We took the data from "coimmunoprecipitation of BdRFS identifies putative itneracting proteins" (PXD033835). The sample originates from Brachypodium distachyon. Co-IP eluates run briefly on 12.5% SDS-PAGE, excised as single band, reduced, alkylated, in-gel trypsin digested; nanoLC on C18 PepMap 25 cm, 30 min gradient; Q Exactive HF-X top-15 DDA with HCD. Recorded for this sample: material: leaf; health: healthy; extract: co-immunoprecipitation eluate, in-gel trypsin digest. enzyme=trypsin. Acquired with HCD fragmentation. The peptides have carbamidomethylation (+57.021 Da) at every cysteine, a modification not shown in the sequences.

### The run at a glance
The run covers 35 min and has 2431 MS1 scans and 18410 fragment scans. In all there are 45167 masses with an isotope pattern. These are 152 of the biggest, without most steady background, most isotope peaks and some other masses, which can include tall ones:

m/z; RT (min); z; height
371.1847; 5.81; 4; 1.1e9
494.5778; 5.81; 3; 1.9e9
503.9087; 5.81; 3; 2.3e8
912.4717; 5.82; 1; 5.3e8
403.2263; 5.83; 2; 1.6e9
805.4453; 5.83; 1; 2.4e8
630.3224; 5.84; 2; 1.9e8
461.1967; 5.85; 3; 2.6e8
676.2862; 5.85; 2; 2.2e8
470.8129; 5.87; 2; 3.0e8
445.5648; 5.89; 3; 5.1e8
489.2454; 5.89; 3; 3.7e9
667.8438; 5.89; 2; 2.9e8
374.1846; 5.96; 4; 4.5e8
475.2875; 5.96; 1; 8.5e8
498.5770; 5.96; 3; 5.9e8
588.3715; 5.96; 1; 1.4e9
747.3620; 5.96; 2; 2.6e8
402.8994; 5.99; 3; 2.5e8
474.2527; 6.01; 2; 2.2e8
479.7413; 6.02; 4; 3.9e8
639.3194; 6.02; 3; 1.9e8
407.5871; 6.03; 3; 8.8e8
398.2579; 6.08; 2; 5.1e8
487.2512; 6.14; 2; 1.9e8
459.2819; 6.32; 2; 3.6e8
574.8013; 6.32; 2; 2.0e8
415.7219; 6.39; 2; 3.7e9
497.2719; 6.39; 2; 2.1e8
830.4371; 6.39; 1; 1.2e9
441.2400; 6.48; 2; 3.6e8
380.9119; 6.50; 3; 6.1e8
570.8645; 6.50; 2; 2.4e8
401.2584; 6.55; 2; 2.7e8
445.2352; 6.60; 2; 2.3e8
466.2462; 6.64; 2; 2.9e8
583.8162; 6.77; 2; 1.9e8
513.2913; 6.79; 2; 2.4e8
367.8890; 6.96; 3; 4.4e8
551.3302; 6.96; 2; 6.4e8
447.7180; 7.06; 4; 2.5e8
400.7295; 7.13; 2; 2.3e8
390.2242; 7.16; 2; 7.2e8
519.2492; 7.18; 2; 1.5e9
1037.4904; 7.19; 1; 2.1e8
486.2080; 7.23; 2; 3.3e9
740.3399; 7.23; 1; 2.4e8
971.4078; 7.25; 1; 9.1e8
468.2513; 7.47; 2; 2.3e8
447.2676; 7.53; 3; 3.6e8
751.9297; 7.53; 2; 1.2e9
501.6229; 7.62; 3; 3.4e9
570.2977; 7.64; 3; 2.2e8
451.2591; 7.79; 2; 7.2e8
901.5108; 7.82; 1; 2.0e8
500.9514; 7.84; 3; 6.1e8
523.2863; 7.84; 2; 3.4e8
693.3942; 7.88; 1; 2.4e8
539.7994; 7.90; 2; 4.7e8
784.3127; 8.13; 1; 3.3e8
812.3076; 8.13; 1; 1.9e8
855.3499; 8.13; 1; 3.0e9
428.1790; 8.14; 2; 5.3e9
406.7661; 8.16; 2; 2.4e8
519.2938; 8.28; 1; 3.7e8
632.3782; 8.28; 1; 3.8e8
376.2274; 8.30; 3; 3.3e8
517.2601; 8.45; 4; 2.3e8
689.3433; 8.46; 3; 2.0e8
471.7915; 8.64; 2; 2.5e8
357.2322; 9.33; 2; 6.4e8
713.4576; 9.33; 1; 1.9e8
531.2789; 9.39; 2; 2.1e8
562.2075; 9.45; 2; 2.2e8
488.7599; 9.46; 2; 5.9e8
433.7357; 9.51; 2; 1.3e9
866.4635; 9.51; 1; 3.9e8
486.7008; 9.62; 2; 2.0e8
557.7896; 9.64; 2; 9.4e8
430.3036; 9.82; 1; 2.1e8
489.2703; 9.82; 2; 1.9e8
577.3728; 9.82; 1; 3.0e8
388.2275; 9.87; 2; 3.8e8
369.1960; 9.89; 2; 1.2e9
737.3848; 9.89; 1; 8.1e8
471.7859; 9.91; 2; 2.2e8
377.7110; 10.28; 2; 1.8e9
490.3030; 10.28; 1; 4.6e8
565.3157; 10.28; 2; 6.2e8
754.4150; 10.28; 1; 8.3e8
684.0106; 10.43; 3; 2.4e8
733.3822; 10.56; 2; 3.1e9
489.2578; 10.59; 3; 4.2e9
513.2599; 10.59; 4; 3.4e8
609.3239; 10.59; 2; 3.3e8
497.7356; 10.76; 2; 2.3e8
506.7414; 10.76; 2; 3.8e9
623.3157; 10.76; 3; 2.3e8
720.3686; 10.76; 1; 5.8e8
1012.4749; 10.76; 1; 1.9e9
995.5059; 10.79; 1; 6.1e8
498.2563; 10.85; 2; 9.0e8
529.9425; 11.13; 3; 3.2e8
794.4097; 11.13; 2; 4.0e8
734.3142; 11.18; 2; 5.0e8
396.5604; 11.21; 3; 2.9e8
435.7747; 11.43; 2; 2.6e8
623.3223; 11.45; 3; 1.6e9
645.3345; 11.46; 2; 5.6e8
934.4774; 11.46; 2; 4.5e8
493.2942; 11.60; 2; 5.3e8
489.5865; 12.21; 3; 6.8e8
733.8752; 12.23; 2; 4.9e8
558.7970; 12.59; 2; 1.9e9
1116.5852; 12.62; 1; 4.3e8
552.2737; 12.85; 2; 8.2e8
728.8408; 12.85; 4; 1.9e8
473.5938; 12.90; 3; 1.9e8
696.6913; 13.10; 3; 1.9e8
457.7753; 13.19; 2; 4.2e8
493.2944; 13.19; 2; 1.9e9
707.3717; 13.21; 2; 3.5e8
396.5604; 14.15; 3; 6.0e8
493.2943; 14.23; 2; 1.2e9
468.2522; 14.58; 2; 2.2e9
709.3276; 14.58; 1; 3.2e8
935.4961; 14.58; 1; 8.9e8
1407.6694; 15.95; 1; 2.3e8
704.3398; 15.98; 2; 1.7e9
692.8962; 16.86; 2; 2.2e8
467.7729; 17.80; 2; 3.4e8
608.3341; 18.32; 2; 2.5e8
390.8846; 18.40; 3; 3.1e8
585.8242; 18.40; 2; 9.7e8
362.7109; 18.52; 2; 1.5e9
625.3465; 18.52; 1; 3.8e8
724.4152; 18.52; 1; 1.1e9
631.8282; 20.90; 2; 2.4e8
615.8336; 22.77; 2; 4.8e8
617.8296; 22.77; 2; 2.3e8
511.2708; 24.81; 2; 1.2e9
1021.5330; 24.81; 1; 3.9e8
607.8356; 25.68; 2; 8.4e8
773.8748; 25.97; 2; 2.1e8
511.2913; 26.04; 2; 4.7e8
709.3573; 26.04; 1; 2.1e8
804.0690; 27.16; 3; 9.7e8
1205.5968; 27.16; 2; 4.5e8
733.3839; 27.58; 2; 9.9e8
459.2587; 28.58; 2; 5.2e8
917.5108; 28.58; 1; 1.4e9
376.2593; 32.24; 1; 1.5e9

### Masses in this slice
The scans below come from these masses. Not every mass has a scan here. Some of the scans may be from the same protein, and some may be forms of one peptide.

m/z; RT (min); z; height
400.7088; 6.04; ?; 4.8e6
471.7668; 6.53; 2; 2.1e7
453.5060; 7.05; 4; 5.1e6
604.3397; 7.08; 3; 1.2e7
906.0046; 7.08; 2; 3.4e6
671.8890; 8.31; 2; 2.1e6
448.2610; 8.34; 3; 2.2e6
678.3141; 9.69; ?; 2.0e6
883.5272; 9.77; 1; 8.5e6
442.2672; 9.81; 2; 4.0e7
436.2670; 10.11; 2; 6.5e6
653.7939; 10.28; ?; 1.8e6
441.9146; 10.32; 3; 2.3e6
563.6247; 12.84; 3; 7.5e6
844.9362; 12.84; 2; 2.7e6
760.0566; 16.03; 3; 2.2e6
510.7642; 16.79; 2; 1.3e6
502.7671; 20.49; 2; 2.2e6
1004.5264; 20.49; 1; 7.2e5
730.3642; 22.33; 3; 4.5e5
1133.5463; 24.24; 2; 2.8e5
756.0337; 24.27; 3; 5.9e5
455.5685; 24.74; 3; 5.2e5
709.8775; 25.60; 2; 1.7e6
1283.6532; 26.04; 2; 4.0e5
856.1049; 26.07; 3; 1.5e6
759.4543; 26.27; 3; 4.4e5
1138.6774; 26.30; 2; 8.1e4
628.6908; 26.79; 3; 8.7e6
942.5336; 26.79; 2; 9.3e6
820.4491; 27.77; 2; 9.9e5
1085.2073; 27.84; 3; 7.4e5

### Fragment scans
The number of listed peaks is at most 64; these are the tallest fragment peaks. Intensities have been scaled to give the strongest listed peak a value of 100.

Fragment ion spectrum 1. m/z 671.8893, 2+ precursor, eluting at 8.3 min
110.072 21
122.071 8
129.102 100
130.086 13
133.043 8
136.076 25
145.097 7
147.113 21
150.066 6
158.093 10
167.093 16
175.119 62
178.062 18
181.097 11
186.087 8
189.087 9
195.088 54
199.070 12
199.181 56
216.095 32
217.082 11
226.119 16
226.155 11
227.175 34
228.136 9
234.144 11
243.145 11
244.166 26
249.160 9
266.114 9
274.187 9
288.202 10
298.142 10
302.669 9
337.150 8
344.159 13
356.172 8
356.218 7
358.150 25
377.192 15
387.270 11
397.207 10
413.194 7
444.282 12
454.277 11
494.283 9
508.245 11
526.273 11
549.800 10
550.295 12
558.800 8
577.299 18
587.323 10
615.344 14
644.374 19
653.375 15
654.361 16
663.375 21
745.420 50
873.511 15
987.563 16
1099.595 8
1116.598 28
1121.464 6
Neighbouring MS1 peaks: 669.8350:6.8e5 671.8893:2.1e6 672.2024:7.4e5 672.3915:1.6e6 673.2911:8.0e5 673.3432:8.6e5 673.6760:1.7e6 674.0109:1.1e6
Annotated peaks: y1-NH3 = 158.093, y1 = 175.119, a2 = 199.181, b2 = 227.175, y2 = 274.187, b3 = 356.218, y3 = 387.270, y8++ = 494.283, y9-H2O++ = 549.800, y9-NH3++ = 550.295, y9++ = 558.800, y10++ = 615.344, y5 = 644.374, p-NH3++ = 663.375, y6 = 745.420, y7 = 873.511, y8 = 987.563, y9 = 1116.598
Putative IDs:
1. LLENKTQEIVR [99%]
Source protein: Glutathione reductase (LOC100823986, I1IDS6)

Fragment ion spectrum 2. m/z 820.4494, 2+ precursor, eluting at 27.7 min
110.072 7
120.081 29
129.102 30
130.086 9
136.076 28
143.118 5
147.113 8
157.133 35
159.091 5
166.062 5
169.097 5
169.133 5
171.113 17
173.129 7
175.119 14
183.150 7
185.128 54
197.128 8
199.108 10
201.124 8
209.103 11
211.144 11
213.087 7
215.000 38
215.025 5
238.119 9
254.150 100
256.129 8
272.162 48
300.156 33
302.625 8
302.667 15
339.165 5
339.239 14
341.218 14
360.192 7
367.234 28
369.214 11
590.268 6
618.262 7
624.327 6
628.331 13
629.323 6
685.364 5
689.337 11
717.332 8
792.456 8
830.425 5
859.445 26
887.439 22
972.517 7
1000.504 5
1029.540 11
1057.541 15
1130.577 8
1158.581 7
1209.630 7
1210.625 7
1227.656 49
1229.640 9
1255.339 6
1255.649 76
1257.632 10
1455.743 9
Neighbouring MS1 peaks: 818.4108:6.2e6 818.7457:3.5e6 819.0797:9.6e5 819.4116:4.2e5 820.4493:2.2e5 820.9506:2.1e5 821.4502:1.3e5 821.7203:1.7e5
Annotated peaks: internal GL-CO = 143.118, a2 = 157.133, internal GL = 171.113, internal LS-CO = 173.129, y1 = 175.119, internal LP-CO = 183.150, b2 = 185.128, internal PT = 199.108, internal LS = 201.124, internal LP = 211.144, internal S(fo)P = 213.087, internal PTG-H2O = 238.119, b3-H2O = 254.150, internal PTG = 256.129, b3 = 272.162, internal GLGI = 341.218, b4-H2O = 367.234, internal LPTG = 369.214, y5 = 618.262, y12++ = 628.331, y6 = 717.332, b9-H2O = 792.456, y7 = 830.425, y8 = 887.439, y10 = 1057.541, y11 = 1158.581, y12 = 1255.649, y14 = 1455.743
Putative IDs:
1. ALSLPTGLGIVCAS(fo)PR [80%]
Source protein: Aminotransferase class V domain-containing protein (BRADI_3g39750v3, A0A0Q3FGU5), if the peptide is right

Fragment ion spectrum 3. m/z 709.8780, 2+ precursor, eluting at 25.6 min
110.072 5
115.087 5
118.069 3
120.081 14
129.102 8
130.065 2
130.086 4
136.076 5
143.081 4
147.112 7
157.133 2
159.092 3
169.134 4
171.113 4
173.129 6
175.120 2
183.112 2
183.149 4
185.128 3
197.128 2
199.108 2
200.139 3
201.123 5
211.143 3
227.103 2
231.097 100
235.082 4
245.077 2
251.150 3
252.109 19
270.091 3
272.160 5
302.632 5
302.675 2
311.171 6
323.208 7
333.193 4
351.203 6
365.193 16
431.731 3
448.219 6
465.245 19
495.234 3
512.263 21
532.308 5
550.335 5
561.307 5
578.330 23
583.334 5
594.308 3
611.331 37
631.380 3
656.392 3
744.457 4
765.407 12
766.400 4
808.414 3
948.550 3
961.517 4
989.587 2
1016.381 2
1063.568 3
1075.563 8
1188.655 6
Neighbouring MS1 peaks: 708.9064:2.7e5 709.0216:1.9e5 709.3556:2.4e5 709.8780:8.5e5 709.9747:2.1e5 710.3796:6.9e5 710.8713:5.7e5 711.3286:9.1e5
Annotated peaks: immonium H = 110.072, immonium F = 120.081, internal VP-CO = 169.134, internal IP-CO = 183.149, internal VP = 197.128, internal IP = 211.143, y2 = 231.097, b2-NH3 = 235.082, internal HL = 251.150, b2 = 252.109, internal PVN = 311.171, internal VPGP = 351.203, b3 = 365.193, b8++ = 431.731, internal PGPVN = 465.245, b4-NH3 = 495.234, b4 = 512.263, internal PGPVNI = 578.330, a5 = 583.334, b5-NH3 = 594.308, b5 = 611.331, b7 = 765.407, y8 = 808.414, b9 = 961.517, b10 = 1075.563, b11 = 1188.655
Putative IDs:
1. NHLFVPGPVNIPD [99%]
Source protein: Aminotransferase class V domain-containing protein (BRADI_3g39750v3, A0A0Q3FGU5)

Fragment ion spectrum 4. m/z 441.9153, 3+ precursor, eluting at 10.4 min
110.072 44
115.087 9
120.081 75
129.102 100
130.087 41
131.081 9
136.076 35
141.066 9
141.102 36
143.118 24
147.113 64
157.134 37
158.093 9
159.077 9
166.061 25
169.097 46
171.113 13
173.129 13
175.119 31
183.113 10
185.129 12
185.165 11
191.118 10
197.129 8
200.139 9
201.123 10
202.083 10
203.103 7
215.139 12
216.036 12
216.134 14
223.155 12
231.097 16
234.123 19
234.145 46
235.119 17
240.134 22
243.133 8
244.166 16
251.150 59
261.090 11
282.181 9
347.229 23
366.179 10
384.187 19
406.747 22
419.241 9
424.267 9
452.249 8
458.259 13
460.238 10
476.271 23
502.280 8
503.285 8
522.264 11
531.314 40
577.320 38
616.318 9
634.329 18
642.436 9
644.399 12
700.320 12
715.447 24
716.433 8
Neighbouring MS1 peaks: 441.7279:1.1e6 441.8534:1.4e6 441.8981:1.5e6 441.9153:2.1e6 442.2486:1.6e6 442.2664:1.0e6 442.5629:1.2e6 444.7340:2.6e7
Annotated peaks: immonium H = 110.072, y1-H2O = 129.102, y1-NH3 = 130.087, y1 = 147.113, y2-H2O = 216.134, a2 = 223.155, y2 = 234.145, b2 = 251.150, y3 = 347.229, internal PATN = 384.187, b4 = 419.241, y4-H2O = 458.259, y4 = 476.271, b5-H2O = 502.280, y5 = 577.320, b6-H2O = 616.318, b6 = 634.329
Putative IDs:
1. LHPATNLTELSK [99%]
Source protein: Glutathione reductase (LOC100823986, I1IDS6)

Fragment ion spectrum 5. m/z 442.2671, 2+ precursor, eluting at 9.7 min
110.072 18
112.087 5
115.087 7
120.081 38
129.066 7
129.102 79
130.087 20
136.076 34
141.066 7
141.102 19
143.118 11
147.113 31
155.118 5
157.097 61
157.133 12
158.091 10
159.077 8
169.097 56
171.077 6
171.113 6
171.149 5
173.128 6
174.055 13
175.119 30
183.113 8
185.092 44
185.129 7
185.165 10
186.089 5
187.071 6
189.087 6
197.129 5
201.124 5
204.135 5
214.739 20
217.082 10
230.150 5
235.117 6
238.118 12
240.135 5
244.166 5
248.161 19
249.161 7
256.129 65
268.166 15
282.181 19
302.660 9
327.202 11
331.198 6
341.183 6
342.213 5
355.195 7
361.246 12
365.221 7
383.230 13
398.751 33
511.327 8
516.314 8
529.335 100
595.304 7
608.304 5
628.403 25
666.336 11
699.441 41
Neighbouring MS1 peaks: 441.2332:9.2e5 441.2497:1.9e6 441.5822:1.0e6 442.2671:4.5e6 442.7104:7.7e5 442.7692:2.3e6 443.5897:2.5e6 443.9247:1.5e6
Annotated peaks: y1-H2O = 129.102, y1-NH3 = 130.087, internal PA-CO = 141.102, internal AV-CO = 143.118, y1 = 147.113, a2 = 157.097, internal AL-CO = 157.133, internal PA = 169.097, internal AV = 171.113, b2 = 185.092, internal AL = 185.129, internal VP = 197.129, y2-H2O = 230.150, b3-H2O = 238.118, y2 = 248.161, b3 = 256.129, internal PAV = 268.166, internal PAL = 282.181, a4 = 327.202, b4 = 355.195, y3 = 361.246, internal PAVP = 365.221, internal PALT = 383.230, y8++ = 398.751, y5-H2O = 511.327, y5 = 529.335, y6 = 628.403, y7 = 699.441
Putative IDs:
1. SPAVPALTK [99%]
Source protein: Aminotransferase class V domain-containing protein (BRADI_3g39750v3, A0A0Q3FGU5)

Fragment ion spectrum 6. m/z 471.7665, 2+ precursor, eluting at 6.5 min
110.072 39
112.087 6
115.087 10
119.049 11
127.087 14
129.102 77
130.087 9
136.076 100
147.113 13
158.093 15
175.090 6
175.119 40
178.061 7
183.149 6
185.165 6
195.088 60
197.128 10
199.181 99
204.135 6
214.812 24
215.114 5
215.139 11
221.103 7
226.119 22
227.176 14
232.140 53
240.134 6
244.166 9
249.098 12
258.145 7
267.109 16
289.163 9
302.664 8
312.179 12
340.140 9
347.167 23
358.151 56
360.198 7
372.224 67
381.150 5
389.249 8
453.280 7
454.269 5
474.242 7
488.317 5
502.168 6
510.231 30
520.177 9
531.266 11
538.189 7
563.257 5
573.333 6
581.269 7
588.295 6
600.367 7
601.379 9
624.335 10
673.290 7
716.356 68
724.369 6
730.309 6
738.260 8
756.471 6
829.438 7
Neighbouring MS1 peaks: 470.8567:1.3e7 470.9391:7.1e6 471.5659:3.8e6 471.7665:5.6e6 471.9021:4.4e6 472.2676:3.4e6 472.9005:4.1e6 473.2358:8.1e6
Annotated peaks: y1-H2O = 129.102, y1-NH3 = 130.087, y1 = 147.113, a2 = 199.181, b2 = 227.176, y2-NH3 = 258.145, y3 = 372.224, y5 = 588.295, y7 = 716.356, y8 = 829.438
Putative IDs:
1. LIGATDPQK [98%]
Source protein: Nucleoside diphosphate kinase (NDPK4, V9NBF1)

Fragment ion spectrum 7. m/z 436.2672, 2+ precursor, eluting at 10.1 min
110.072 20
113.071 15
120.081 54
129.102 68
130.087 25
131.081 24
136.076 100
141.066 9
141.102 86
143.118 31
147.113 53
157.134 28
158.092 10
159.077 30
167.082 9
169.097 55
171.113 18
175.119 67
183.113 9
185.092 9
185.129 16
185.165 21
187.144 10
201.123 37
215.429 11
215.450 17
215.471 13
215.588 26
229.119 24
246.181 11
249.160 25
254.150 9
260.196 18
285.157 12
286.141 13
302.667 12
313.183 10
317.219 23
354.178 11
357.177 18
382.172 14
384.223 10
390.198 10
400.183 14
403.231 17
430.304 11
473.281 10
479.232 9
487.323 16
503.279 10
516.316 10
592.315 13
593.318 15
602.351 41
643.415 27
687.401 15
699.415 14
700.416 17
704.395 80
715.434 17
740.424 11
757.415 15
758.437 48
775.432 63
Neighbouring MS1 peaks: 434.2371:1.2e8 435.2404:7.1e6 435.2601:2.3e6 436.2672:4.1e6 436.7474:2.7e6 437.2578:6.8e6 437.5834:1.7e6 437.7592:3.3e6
Annotated peaks: y1-H2O = 129.102, y1-NH3 = 130.087, y1 = 147.113, a2 = 157.134, b2 = 185.129, y2 = 260.196, y4 = 487.323, y6 = 687.401, y7-H2O = 740.424, y7 = 758.437
Putative IDs:
1. LAAENLLK [75%]
Source protein: Serine/threonine-protein kinase ATM (LOC100845900, A0A2K2D687), if the peptide is right

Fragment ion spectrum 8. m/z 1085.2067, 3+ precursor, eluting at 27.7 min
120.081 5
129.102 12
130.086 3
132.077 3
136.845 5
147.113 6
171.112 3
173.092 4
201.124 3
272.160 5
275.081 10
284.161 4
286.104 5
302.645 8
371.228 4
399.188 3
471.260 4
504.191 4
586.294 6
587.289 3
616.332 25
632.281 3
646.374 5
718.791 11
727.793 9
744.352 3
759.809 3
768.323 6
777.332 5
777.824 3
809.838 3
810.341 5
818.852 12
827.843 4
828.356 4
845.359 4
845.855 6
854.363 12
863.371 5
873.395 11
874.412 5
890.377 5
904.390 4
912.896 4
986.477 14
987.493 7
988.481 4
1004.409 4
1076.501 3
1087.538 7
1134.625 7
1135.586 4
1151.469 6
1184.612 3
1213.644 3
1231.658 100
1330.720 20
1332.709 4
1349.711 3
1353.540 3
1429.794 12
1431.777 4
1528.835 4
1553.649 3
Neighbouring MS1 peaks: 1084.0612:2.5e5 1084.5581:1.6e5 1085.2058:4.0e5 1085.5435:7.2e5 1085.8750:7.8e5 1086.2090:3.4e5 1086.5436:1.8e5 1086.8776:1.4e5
Annotated peaks: immonium F = 120.081, y1-H2O = 129.102, y1-NH3 = 130.086, y1 = 147.113, internal AV = 171.112, internal TA = 173.092, internal TV = 201.124, internal VTA = 272.160, b2 = 275.081, internal VTAV = 371.228, internal PPYI = 471.260, b4 = 504.191, y11++ = 616.332, b5 = 632.281, y6 = 646.374, b12-H2O++ = 718.791, b12++ = 727.793, b13-H2O++ = 768.323, b13++ = 777.332, b14-H2O++ = 818.852, b14++ = 827.843, b15-H2O++ = 854.363, b15++ = 863.371, b7 = 890.377, b16-NH3++ = 904.390, b16++ = 912.896, b8 = 1004.409, b9 = 1151.469, y11-H2O = 1213.644, y11 = 1231.658, y12 = 1330.720, b11 = 1353.540, y13 = 1429.794, y14 = 1528.835, b13 = 1553.649
Putative IDs:
1. NCTQKEENFSDTVTAVVVPPYIDSAEIVK [99%]
Source protein: Aminotransferase class V domain-containing protein (BRADI_3g39750v3, A0A0Q3FGU5)

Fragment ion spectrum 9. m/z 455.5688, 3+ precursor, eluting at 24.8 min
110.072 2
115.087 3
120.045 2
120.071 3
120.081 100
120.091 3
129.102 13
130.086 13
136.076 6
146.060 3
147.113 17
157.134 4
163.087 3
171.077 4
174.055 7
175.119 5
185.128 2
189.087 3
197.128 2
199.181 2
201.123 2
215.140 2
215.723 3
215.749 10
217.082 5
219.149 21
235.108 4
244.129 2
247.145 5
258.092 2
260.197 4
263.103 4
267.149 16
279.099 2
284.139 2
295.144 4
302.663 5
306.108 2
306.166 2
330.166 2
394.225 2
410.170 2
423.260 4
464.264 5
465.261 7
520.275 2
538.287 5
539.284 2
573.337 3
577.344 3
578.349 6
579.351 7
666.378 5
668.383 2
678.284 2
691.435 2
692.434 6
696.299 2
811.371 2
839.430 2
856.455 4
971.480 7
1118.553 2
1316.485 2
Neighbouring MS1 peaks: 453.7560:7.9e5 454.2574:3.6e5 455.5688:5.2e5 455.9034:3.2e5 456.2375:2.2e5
Annotated peaks: immonium F = 120.081, y1-H2O = 129.102, y1-NH3 = 130.086, immonium Y = 136.076, y1 = 147.113, a2 = 219.149, internal FD-CO = 235.108, internal KD = 244.129, b2 = 247.145, y2 = 260.197, internal FD = 263.103, internal FF-CO = 267.149, internal DY = 279.099, internal FF = 295.144, internal DW(kyn) = 306.108, internal FFD = 410.170, y3 = 423.260, y4-H2O = 520.275, y4 = 538.287, y5 = 666.378, y6-NH3 = 839.430, y6 = 856.455, y7 = 971.480, y8 = 1118.553
Putative IDs:
1. VFFDW(kyn)KDYLK [90%]
Source protein: Aminotransferase class V domain-containing protein (BRADI_3g39750v3, A0A0Q3FGU5)

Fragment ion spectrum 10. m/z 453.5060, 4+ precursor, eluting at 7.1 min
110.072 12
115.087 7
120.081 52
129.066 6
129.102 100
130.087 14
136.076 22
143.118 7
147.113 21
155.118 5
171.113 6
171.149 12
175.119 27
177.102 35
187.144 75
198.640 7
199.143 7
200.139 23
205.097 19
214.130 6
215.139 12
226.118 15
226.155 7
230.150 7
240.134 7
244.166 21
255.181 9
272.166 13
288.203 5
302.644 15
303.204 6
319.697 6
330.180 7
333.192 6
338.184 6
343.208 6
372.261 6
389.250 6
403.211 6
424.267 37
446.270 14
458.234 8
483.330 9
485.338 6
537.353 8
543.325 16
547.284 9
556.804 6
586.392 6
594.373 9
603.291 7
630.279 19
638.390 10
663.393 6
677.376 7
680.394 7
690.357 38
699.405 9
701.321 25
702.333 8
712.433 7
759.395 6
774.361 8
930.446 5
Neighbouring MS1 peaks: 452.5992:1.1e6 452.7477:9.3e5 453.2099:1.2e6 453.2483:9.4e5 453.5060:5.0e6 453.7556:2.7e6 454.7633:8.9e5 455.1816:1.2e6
Annotated peaks: y1 = 175.119, y5++ = 272.166, y2 = 288.203, y3 = 389.250, y4 = 446.270, b5 = 483.330, y5 = 543.325, y10++ = 556.804, b7 = 699.405, y7 = 759.395
Putative IDs:
1. KLIGATDPQKSEPGTIR [90%]
Source protein: Nucleoside diphosphate kinase (NDPK4, V9NBF1)

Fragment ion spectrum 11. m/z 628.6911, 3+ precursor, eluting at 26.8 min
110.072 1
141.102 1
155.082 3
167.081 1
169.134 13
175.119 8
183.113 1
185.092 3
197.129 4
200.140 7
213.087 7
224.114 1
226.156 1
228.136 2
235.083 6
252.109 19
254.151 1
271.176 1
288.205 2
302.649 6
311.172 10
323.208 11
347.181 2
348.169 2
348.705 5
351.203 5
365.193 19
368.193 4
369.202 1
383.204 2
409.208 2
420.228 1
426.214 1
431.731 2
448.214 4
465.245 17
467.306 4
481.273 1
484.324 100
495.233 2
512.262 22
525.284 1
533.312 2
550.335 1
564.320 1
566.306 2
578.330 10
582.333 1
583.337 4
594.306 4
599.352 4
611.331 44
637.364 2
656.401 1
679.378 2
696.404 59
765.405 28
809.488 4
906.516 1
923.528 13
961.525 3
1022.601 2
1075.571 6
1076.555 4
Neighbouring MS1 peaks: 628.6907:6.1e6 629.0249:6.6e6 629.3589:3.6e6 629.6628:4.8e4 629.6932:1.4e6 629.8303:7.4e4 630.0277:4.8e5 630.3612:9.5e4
Relative to scan 3, this peptide measures about 465.31 Da heavier. Recurring here: scan 3's b2, b3, b4, b5, b7, b8++, b9 and b10. Shifted by that mass: that scan's y2 to 696.404 (y6 here).
Annotated peaks: immonium H = 110.072, internal PG = 155.082, internal VP-CO = 169.134, y1 = 175.119, internal PD-CO = 185.092, internal VP = 197.129, internal NI-CO = 200.140, internal PD = 213.087, a2 = 224.114, internal NI = 228.136, b2-NH3 = 235.083, b2 = 252.109, internal VPG = 254.151, y2-NH3 = 271.176, y2 = 288.205, internal PVN = 311.172, b3-H2O = 347.181, b3-NH3 = 348.169, y6++ = 348.705, internal VPGP = 351.203, b3 = 365.193, internal GPVN = 368.193, b7++ = 383.204, internal PDPV = 409.208, b8++ = 431.731, internal PGPVN = 465.245, y4 = 484.324, b4-NH3 = 495.233, b4 = 512.262, internal PGPVNI = 578.330, a5 = 583.337, b5-NH3 = 594.306, y5 = 599.352, b5 = 611.331, y12++ = 637.364, y6-NH3 = 679.378, y6 = 696.404, b7 = 765.405, y7 = 809.488, y8 = 923.528, b9 = 961.525, y9 = 1022.601, b10 = 1075.571
Putative IDs:
1. NHLFVPGPVNIPDPVIR [99%]
Source protein: Aminotransferase class V domain-containing protein (BRADI_3g39750v3, A0A0Q3FGU5)

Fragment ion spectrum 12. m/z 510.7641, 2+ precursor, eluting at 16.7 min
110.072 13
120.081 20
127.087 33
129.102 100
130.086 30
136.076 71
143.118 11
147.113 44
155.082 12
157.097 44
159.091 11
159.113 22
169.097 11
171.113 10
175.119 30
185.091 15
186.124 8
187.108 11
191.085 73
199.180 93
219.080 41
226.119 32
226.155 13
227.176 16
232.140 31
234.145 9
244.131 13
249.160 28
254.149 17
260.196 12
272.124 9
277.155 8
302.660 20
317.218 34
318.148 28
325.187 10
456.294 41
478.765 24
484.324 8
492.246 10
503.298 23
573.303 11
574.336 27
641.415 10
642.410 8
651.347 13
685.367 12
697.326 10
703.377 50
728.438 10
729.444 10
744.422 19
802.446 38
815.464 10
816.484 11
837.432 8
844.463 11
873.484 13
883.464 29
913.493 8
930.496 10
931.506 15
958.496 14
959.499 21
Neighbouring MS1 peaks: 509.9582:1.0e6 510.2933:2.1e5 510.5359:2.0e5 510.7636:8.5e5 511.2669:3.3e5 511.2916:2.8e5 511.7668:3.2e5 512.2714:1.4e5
Annotated peaks: y1-H2O = 129.102, y1-NH3 = 130.086, y1 = 147.113, b2-CH4SO = 155.082, immonium W = 159.091, a2 = 191.085, b2 = 219.080, b3-CH4SO = 254.149, y2 = 260.196, y3 = 317.218, b3 = 318.148, p-CH4SO++ = 478.765, y4 = 503.298, y5 = 574.336, y6-H2O = 685.367, b7-CH4SO = 697.326, y6 = 703.377, y7 = 802.446, y8 = 873.484
Putative IDs:
1. M(ox)AVEAWGLK [99%]
Source protein: Aminotransferase class V domain-containing protein (BRADI_3g39750v3, A0A0Q3FGU5)

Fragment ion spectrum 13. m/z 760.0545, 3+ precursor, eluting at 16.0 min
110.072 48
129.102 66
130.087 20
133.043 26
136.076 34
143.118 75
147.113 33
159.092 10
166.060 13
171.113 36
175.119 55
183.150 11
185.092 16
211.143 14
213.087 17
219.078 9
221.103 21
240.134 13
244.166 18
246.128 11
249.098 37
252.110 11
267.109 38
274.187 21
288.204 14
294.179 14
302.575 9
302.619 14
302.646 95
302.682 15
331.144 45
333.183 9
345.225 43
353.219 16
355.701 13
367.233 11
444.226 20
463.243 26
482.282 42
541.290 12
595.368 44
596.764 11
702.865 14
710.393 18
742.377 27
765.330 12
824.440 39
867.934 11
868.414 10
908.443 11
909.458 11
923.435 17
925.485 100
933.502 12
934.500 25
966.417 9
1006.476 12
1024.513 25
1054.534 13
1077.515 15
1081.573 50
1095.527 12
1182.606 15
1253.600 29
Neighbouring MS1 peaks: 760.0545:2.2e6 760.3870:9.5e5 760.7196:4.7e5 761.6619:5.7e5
Annotated peaks: immonium H = 110.072, immonium C(cam) = 133.043, a2 = 143.118, b2 = 171.113, y1 = 175.119, internal HN = 252.110, y2 = 274.187, b3 = 331.144, y3 = 345.225, y6++ = 355.701, b4 = 444.226, y8++ = 463.243, y4 = 482.282, y10++ = 541.290, y5 = 595.368, y6 = 710.393, y14++ = 742.377, y7 = 824.440, y16++ = 867.934, b8 = 923.435, y8 = 925.485, b9-H2O = 1006.476, b10-H2O = 1077.515, y10 = 1081.573, b10 = 1095.527, b12 = 1253.600
Putative IDs:
1. AVCIVHNETATGVTNDLHAVR picked at isotope +1 [99%]
Source protein: Aminotransferase class V domain-containing protein (BRADI_3g39750v3, A0A0Q3FGU5)

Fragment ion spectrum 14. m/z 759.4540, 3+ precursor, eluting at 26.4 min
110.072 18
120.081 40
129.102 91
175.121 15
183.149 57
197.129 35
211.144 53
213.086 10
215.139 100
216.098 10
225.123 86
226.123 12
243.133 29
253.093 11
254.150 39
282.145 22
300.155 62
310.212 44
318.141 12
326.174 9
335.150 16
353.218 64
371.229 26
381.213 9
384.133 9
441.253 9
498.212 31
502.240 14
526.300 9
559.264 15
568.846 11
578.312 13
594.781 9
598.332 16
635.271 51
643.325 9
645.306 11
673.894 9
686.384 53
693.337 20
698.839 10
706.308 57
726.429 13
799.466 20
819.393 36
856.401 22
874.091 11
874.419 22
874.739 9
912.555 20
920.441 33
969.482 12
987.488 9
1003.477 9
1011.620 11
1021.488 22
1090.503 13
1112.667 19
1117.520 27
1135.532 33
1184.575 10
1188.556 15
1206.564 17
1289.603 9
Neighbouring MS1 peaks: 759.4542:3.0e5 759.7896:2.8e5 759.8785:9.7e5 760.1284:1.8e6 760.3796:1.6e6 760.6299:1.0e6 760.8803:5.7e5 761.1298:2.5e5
Annotated peaks: y1-H2O = 129.102, b10++ = 526.300, b6 = 598.332, b13-H2O++ = 673.894, y6 = 686.384, b7 = 726.429, y7 = 799.466, y8 = 912.555, y9 = 1011.620, y10 = 1112.667
Putative IDs:
1. GALRAEKPDLLTVILPQSLNK [90%]
Source protein: Uncharacterized protein (LOC100841407, I1GX33)
Looks chimeric with: ELGVPIVMHDYLTGGFTANTTLAHYCR, 4+, precursor 759.88. Ions: y1 = 175.121, b2 = 243.133, b3 = 300.155, y2 = 335.150, y3 = 498.212, y4 = 635.271, y5 = 706.308, y6 = 819.393, y7 = 920.441, y8 = 1021.488, y9 = 1135.532, y10 = 1206.564

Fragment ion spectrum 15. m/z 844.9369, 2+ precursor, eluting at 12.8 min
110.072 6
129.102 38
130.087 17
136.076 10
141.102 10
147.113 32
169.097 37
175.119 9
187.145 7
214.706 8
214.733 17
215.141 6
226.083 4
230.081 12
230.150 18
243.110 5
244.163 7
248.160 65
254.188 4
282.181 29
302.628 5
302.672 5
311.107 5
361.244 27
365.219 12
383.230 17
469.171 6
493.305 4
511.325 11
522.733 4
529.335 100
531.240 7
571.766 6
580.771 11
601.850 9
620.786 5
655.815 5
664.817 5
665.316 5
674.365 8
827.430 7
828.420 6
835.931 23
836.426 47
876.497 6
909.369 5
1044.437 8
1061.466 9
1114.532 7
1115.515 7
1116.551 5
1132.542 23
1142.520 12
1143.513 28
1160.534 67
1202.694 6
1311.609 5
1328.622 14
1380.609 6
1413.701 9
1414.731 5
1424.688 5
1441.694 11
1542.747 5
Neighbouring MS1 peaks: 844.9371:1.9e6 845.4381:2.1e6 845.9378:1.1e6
Against scan 5, this peptide measures about 805.34 Da heavier. The peaks in common include scan 5's y1, y2, y3 and y5. Moved by the same mass: that scan's b3 to 1061.466 (b9 here), b4 to 1160.534 (b10 here).
Annotated peaks: y1-H2O = 129.102, y1-NH3 = 130.087, immonium Y = 136.076, internal PA-CO = 141.102, y1 = 147.113, internal PA = 169.097, internal LT-CO = 187.145, internal LT = 215.141, b2-NH3 = 226.083, y2-H2O = 230.150, b2 = 243.110, y2 = 248.160, internal PAL = 282.181, y3 = 361.244, internal PAVP = 365.219, internal PALT = 383.230, b4-H2O = 469.171, y5-H2O = 511.325, y5 = 529.335, b9++ = 531.240, b10-H2O++ = 571.766, b10++ = 580.771, y11++ = 601.850, b11-NH3++ = 620.786, b12-H2O++ = 655.815, b12++ = 664.817, b12++ iso1 = 665.316, p-H2O++ = 835.931, p-NH3++ = 836.426, b9-NH3 = 1044.437, b9 = 1061.466, a10 = 1132.542, b10-H2O = 1142.520, b10-NH3 = 1143.513, b10 = 1160.534, y11 = 1202.694, b12-NH3 = 1311.609, b12 = 1328.622, b13-NH3 = 1424.688, b14 = 1542.747
Putative IDs:
1. QNEDYRSPAVPALTK [99%]
Source protein: Aminotransferase class V domain-containing protein (BRADI_3g39750v3, A0A0Q3FGU5)

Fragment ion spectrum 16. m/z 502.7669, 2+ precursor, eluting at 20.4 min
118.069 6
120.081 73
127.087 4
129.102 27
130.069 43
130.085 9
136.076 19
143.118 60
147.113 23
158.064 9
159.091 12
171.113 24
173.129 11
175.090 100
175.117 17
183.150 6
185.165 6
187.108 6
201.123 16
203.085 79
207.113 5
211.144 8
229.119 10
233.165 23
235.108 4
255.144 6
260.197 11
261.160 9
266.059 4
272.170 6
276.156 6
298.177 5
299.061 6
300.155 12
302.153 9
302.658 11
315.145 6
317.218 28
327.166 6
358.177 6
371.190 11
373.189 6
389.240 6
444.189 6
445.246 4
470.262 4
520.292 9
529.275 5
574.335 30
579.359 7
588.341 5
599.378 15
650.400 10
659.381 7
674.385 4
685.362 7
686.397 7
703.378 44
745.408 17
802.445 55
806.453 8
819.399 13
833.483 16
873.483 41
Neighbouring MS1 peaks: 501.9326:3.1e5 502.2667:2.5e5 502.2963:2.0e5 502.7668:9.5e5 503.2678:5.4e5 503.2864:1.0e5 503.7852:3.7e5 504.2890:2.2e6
Against scan 12, the neutral mass is about 15.99 Da lighter. The peaks in common include scan 12's y1, y2, y3, y5, y6, y7 and y8. Moved by the same mass: that scan's b2 to 203.085, b3 to 302.153.
Annotated peaks: y1-H2O = 129.102, y1-NH3 = 130.085, internal AV-CO = 143.118, y1 = 147.113, immonium W = 159.091, internal AV = 171.113, a2 = 175.090, internal VE-CO = 201.123, b2 = 203.085, internal VE = 229.119, y2 = 260.197, internal AVE = 300.155, b3 = 302.153, internal AWG = 315.145, y3 = 317.218, internal AVEA = 371.190, internal EAWG = 444.189, y5 = 574.335, y6-H2O = 685.362, y6 = 703.378, y7 = 802.445, y8 = 873.483
Putative IDs:
1. MAVEAWGLK [99%]
Source protein: Aminotransferase class V domain-containing protein (BRADI_3g39750v3, A0A0Q3FGU5)

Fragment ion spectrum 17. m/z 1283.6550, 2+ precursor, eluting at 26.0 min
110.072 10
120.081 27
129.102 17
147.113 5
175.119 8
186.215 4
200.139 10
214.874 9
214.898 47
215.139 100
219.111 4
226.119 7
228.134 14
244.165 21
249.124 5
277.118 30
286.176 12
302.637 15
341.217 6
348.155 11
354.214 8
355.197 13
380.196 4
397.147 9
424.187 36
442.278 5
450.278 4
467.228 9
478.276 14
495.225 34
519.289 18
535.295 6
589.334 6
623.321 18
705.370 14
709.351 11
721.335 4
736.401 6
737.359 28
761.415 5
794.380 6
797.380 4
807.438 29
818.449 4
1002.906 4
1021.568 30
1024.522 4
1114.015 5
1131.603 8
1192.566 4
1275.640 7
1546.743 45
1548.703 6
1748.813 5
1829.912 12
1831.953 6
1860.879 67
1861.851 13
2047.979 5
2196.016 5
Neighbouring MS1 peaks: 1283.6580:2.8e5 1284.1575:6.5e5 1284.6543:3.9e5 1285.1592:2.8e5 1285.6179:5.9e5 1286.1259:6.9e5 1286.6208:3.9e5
Annotated peaks: immonium H = 110.072, immonium F = 120.081, y1-H2O = 129.102, y1 = 147.113, a2 = 200.139, b2 = 228.134, y2 = 244.165, b3 = 341.217, y3-H2O = 354.214, y3-NH3 = 355.197, internal HGSD = 397.147, a4 = 450.278, b4 = 478.276, y4 = 519.289, b5 = 535.295, y5 = 705.370, b14-H2O++ = 709.351, b7 = 737.359, b8 = 794.380, y6 = 818.449, b19++ = 1024.522, y9 = 1131.603, b12 = 1192.566, b15-H2O = 1546.743, b17 = 1748.813, y16 = 1829.912, b19 = 2047.979
Putative IDs:
1. NIIHGSDGPETAKDEIALWFQPK [99%]
Source protein: Nucleoside diphosphate kinase (NDPK4, V9NBF1)

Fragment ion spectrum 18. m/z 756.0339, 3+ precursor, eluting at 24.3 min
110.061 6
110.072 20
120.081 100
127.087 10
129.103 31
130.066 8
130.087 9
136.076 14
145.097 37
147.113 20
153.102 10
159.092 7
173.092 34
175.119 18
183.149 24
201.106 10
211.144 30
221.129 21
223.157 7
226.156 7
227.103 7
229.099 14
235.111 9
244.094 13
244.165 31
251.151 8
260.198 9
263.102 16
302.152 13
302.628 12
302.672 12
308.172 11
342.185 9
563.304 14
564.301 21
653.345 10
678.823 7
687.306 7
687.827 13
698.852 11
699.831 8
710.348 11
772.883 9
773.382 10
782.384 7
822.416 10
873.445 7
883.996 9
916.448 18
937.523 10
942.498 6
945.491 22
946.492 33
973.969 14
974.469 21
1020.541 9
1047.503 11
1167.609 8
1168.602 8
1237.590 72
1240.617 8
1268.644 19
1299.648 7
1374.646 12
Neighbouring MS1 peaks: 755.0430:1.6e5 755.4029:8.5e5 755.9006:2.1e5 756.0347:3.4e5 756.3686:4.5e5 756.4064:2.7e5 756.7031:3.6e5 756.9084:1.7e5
Annotated peaks: immonium H = 110.072, immonium F = 120.081, a2 = 145.097, b2 = 173.092, y1 = 175.119, b3-H2O = 302.152, internal GIH = 308.172, y5 = 653.345, y12-H2O++ = 678.823, y12++ = 687.827, y14++ = 772.883, y14++ iso1 = 773.382, y6 = 782.384, y15++ = 822.416, y17++ = 916.448, y18++ = 973.969, y18++ iso1 = 974.469, y19++ = 1047.503, y11 = 1237.590, y12 = 1374.646
Putative IDs:
1. ATFDSTVGIHPSAAEEFVTMR [99%]
Source protein: Glutathione reductase (LOC100823986, I1IDS6)

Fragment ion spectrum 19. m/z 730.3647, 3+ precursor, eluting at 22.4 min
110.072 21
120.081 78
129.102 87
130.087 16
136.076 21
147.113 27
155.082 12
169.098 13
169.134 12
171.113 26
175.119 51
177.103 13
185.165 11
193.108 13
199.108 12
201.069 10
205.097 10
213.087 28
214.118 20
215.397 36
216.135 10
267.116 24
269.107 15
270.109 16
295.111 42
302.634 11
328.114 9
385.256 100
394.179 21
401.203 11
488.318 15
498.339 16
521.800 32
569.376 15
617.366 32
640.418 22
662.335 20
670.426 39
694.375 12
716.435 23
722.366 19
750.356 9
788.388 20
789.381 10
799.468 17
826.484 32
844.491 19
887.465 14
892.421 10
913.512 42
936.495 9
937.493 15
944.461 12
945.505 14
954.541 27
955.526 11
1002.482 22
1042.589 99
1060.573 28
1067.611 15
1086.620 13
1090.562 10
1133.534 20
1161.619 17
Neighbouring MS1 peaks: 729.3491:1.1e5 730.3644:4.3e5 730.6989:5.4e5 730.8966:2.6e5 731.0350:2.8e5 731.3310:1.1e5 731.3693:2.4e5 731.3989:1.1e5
Annotated peaks: immonium F = 120.081, y1 = 175.119, a2 = 177.103, b2 = 205.097, internal GPD = 270.109, internal PDD = 328.114, y4 = 488.318, y9++ = 521.800, y5 = 617.366, y18+++ = 662.335, y6 = 716.435, y7-H2O = 826.484, y7 = 844.491, y17++ = 944.461, y9 = 1042.589
Putative IDs:
1. FGPDDDDGSKIPTQVETLVR [90%]
Source protein: Uncharacterized protein (LOC100841407, I1GX33)

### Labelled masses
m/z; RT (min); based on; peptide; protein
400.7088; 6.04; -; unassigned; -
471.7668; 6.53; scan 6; LIGATDPQK; NDPK4
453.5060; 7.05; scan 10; KLIGATDPQKSEPGTIR; NDPK4
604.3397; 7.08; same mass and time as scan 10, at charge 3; KLIGATDPQKSEPGTIR; NDPK4
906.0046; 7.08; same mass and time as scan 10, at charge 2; KLIGATDPQKSEPGTIR; NDPK4
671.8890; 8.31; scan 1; LLENKTQEIVR; Glutathione reductase (I1IDS6)
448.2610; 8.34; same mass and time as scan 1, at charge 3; LLENKTQEIVR; Glutathione reductase (I1IDS6)
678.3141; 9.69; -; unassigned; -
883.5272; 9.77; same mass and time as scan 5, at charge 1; SPAVPALTK; Aminotransferase class V domain-containing protein (A0A0Q3FGU5)
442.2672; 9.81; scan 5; SPAVPALTK; Aminotransferase class V domain-containing protein (A0A0Q3FGU5)
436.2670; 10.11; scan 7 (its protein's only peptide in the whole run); LAAENLLK (uncertain); Serine/threonine-protein kinase ATM (A0A2K2D687), if the peptide is right (rests on one peptide)
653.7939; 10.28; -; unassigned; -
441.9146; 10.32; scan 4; LHPATNLTELSK; Glutathione reductase (I1IDS6)
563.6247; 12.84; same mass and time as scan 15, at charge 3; QNEDYRSPAVPALTK; Aminotransferase class V domain-containing protein (A0A0Q3FGU5)
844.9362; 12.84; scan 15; QNEDYRSPAVPALTK; Aminotransferase class V domain-containing protein (A0A0Q3FGU5)
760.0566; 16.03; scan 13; AVCIVHNETATGVTNDLHAVR picked at isotope +1; Aminotransferase class V domain-containing protein (A0A0Q3FGU5)
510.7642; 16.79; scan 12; M(ox)AVEAWGLK; Aminotransferase class V domain-containing protein (A0A0Q3FGU5)
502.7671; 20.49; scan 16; MAVEAWGLK; Aminotransferase class V domain-containing protein (A0A0Q3FGU5)
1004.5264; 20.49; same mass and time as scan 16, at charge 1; MAVEAWGLK; Aminotransferase class V domain-containing protein (A0A0Q3FGU5)
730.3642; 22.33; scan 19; FGPDDDDGSKIPTQVETLVR; Uncharacterized protein (I1GX33)
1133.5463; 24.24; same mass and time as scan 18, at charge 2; ATFDSTVGIHPSAAEEFVTMR; Glutathione reductase (I1IDS6)
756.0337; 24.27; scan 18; ATFDSTVGIHPSAAEEFVTMR; Glutathione reductase (I1IDS6)
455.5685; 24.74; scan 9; VFFDW(kyn)KDYLK; Aminotransferase class V domain-containing protein (A0A0Q3FGU5)
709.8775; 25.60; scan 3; NHLFVPGPVNIPD; Aminotransferase class V domain-containing protein (A0A0Q3FGU5)
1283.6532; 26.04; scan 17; NIIHGSDGPETAKDEIALWFQPK; NDPK4
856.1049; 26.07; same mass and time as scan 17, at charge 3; NIIHGSDGPETAKDEIALWFQPK; NDPK4
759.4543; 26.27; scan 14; GALRAEKPDLLTVILPQSLNK; Uncharacterized protein (I1GX33)
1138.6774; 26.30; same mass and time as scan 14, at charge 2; GALRAEKPDLLTVILPQSLNK; Uncharacterized protein (I1GX33)
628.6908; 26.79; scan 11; NHLFVPGPVNIPDPVIR; Aminotransferase class V domain-containing protein (A0A0Q3FGU5)
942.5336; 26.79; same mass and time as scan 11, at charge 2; NHLFVPGPVNIPDPVIR; Aminotransferase class V domain-containing protein (A0A0Q3FGU5)
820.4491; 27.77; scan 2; ALSLPTGLGIVCAS(fo)PR (uncertain); Aminotransferase class V domain-containing protein (A0A0Q3FGU5), if the peptide is right
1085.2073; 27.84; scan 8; NCTQKEENFSDTVTAVVVPPYIDSAEIVK; Aminotransferase class V domain-containing protein (A0A0Q3FGU5)

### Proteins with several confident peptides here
- Scans 1, 4 and 18: 3 peptides of Glutathione reductase (LOC100823986, I1IDS6). These scans cover residues 113-123, 259-270 and 461-481 of its 497 residues.
- Scans 3, 5, 8, 9, 11, 12, 13, 15 and 16: 8 peptides of Aminotransferase class V domain-containing protein (BRADI_3g39750v3, A0A0Q3FGU5). These scans cover residues 117-133, 138-152, 247-267, 337-346 and 394-431 of its 508 residues. Scan 2 may belong here too.
- Scans 6, 10 and 17: 3 peptides of Nucleoside diphosphate kinase (NDPK4, V9NBF1). These scans cover residues 178-194 and 204-226 of its 243 residues.
- Scans 14 and 19: 2 peptides of Uncharacterized protein (LOC100841407, I1GX33). These scans cover residues 91-110 and 188-208 of its 283 residues.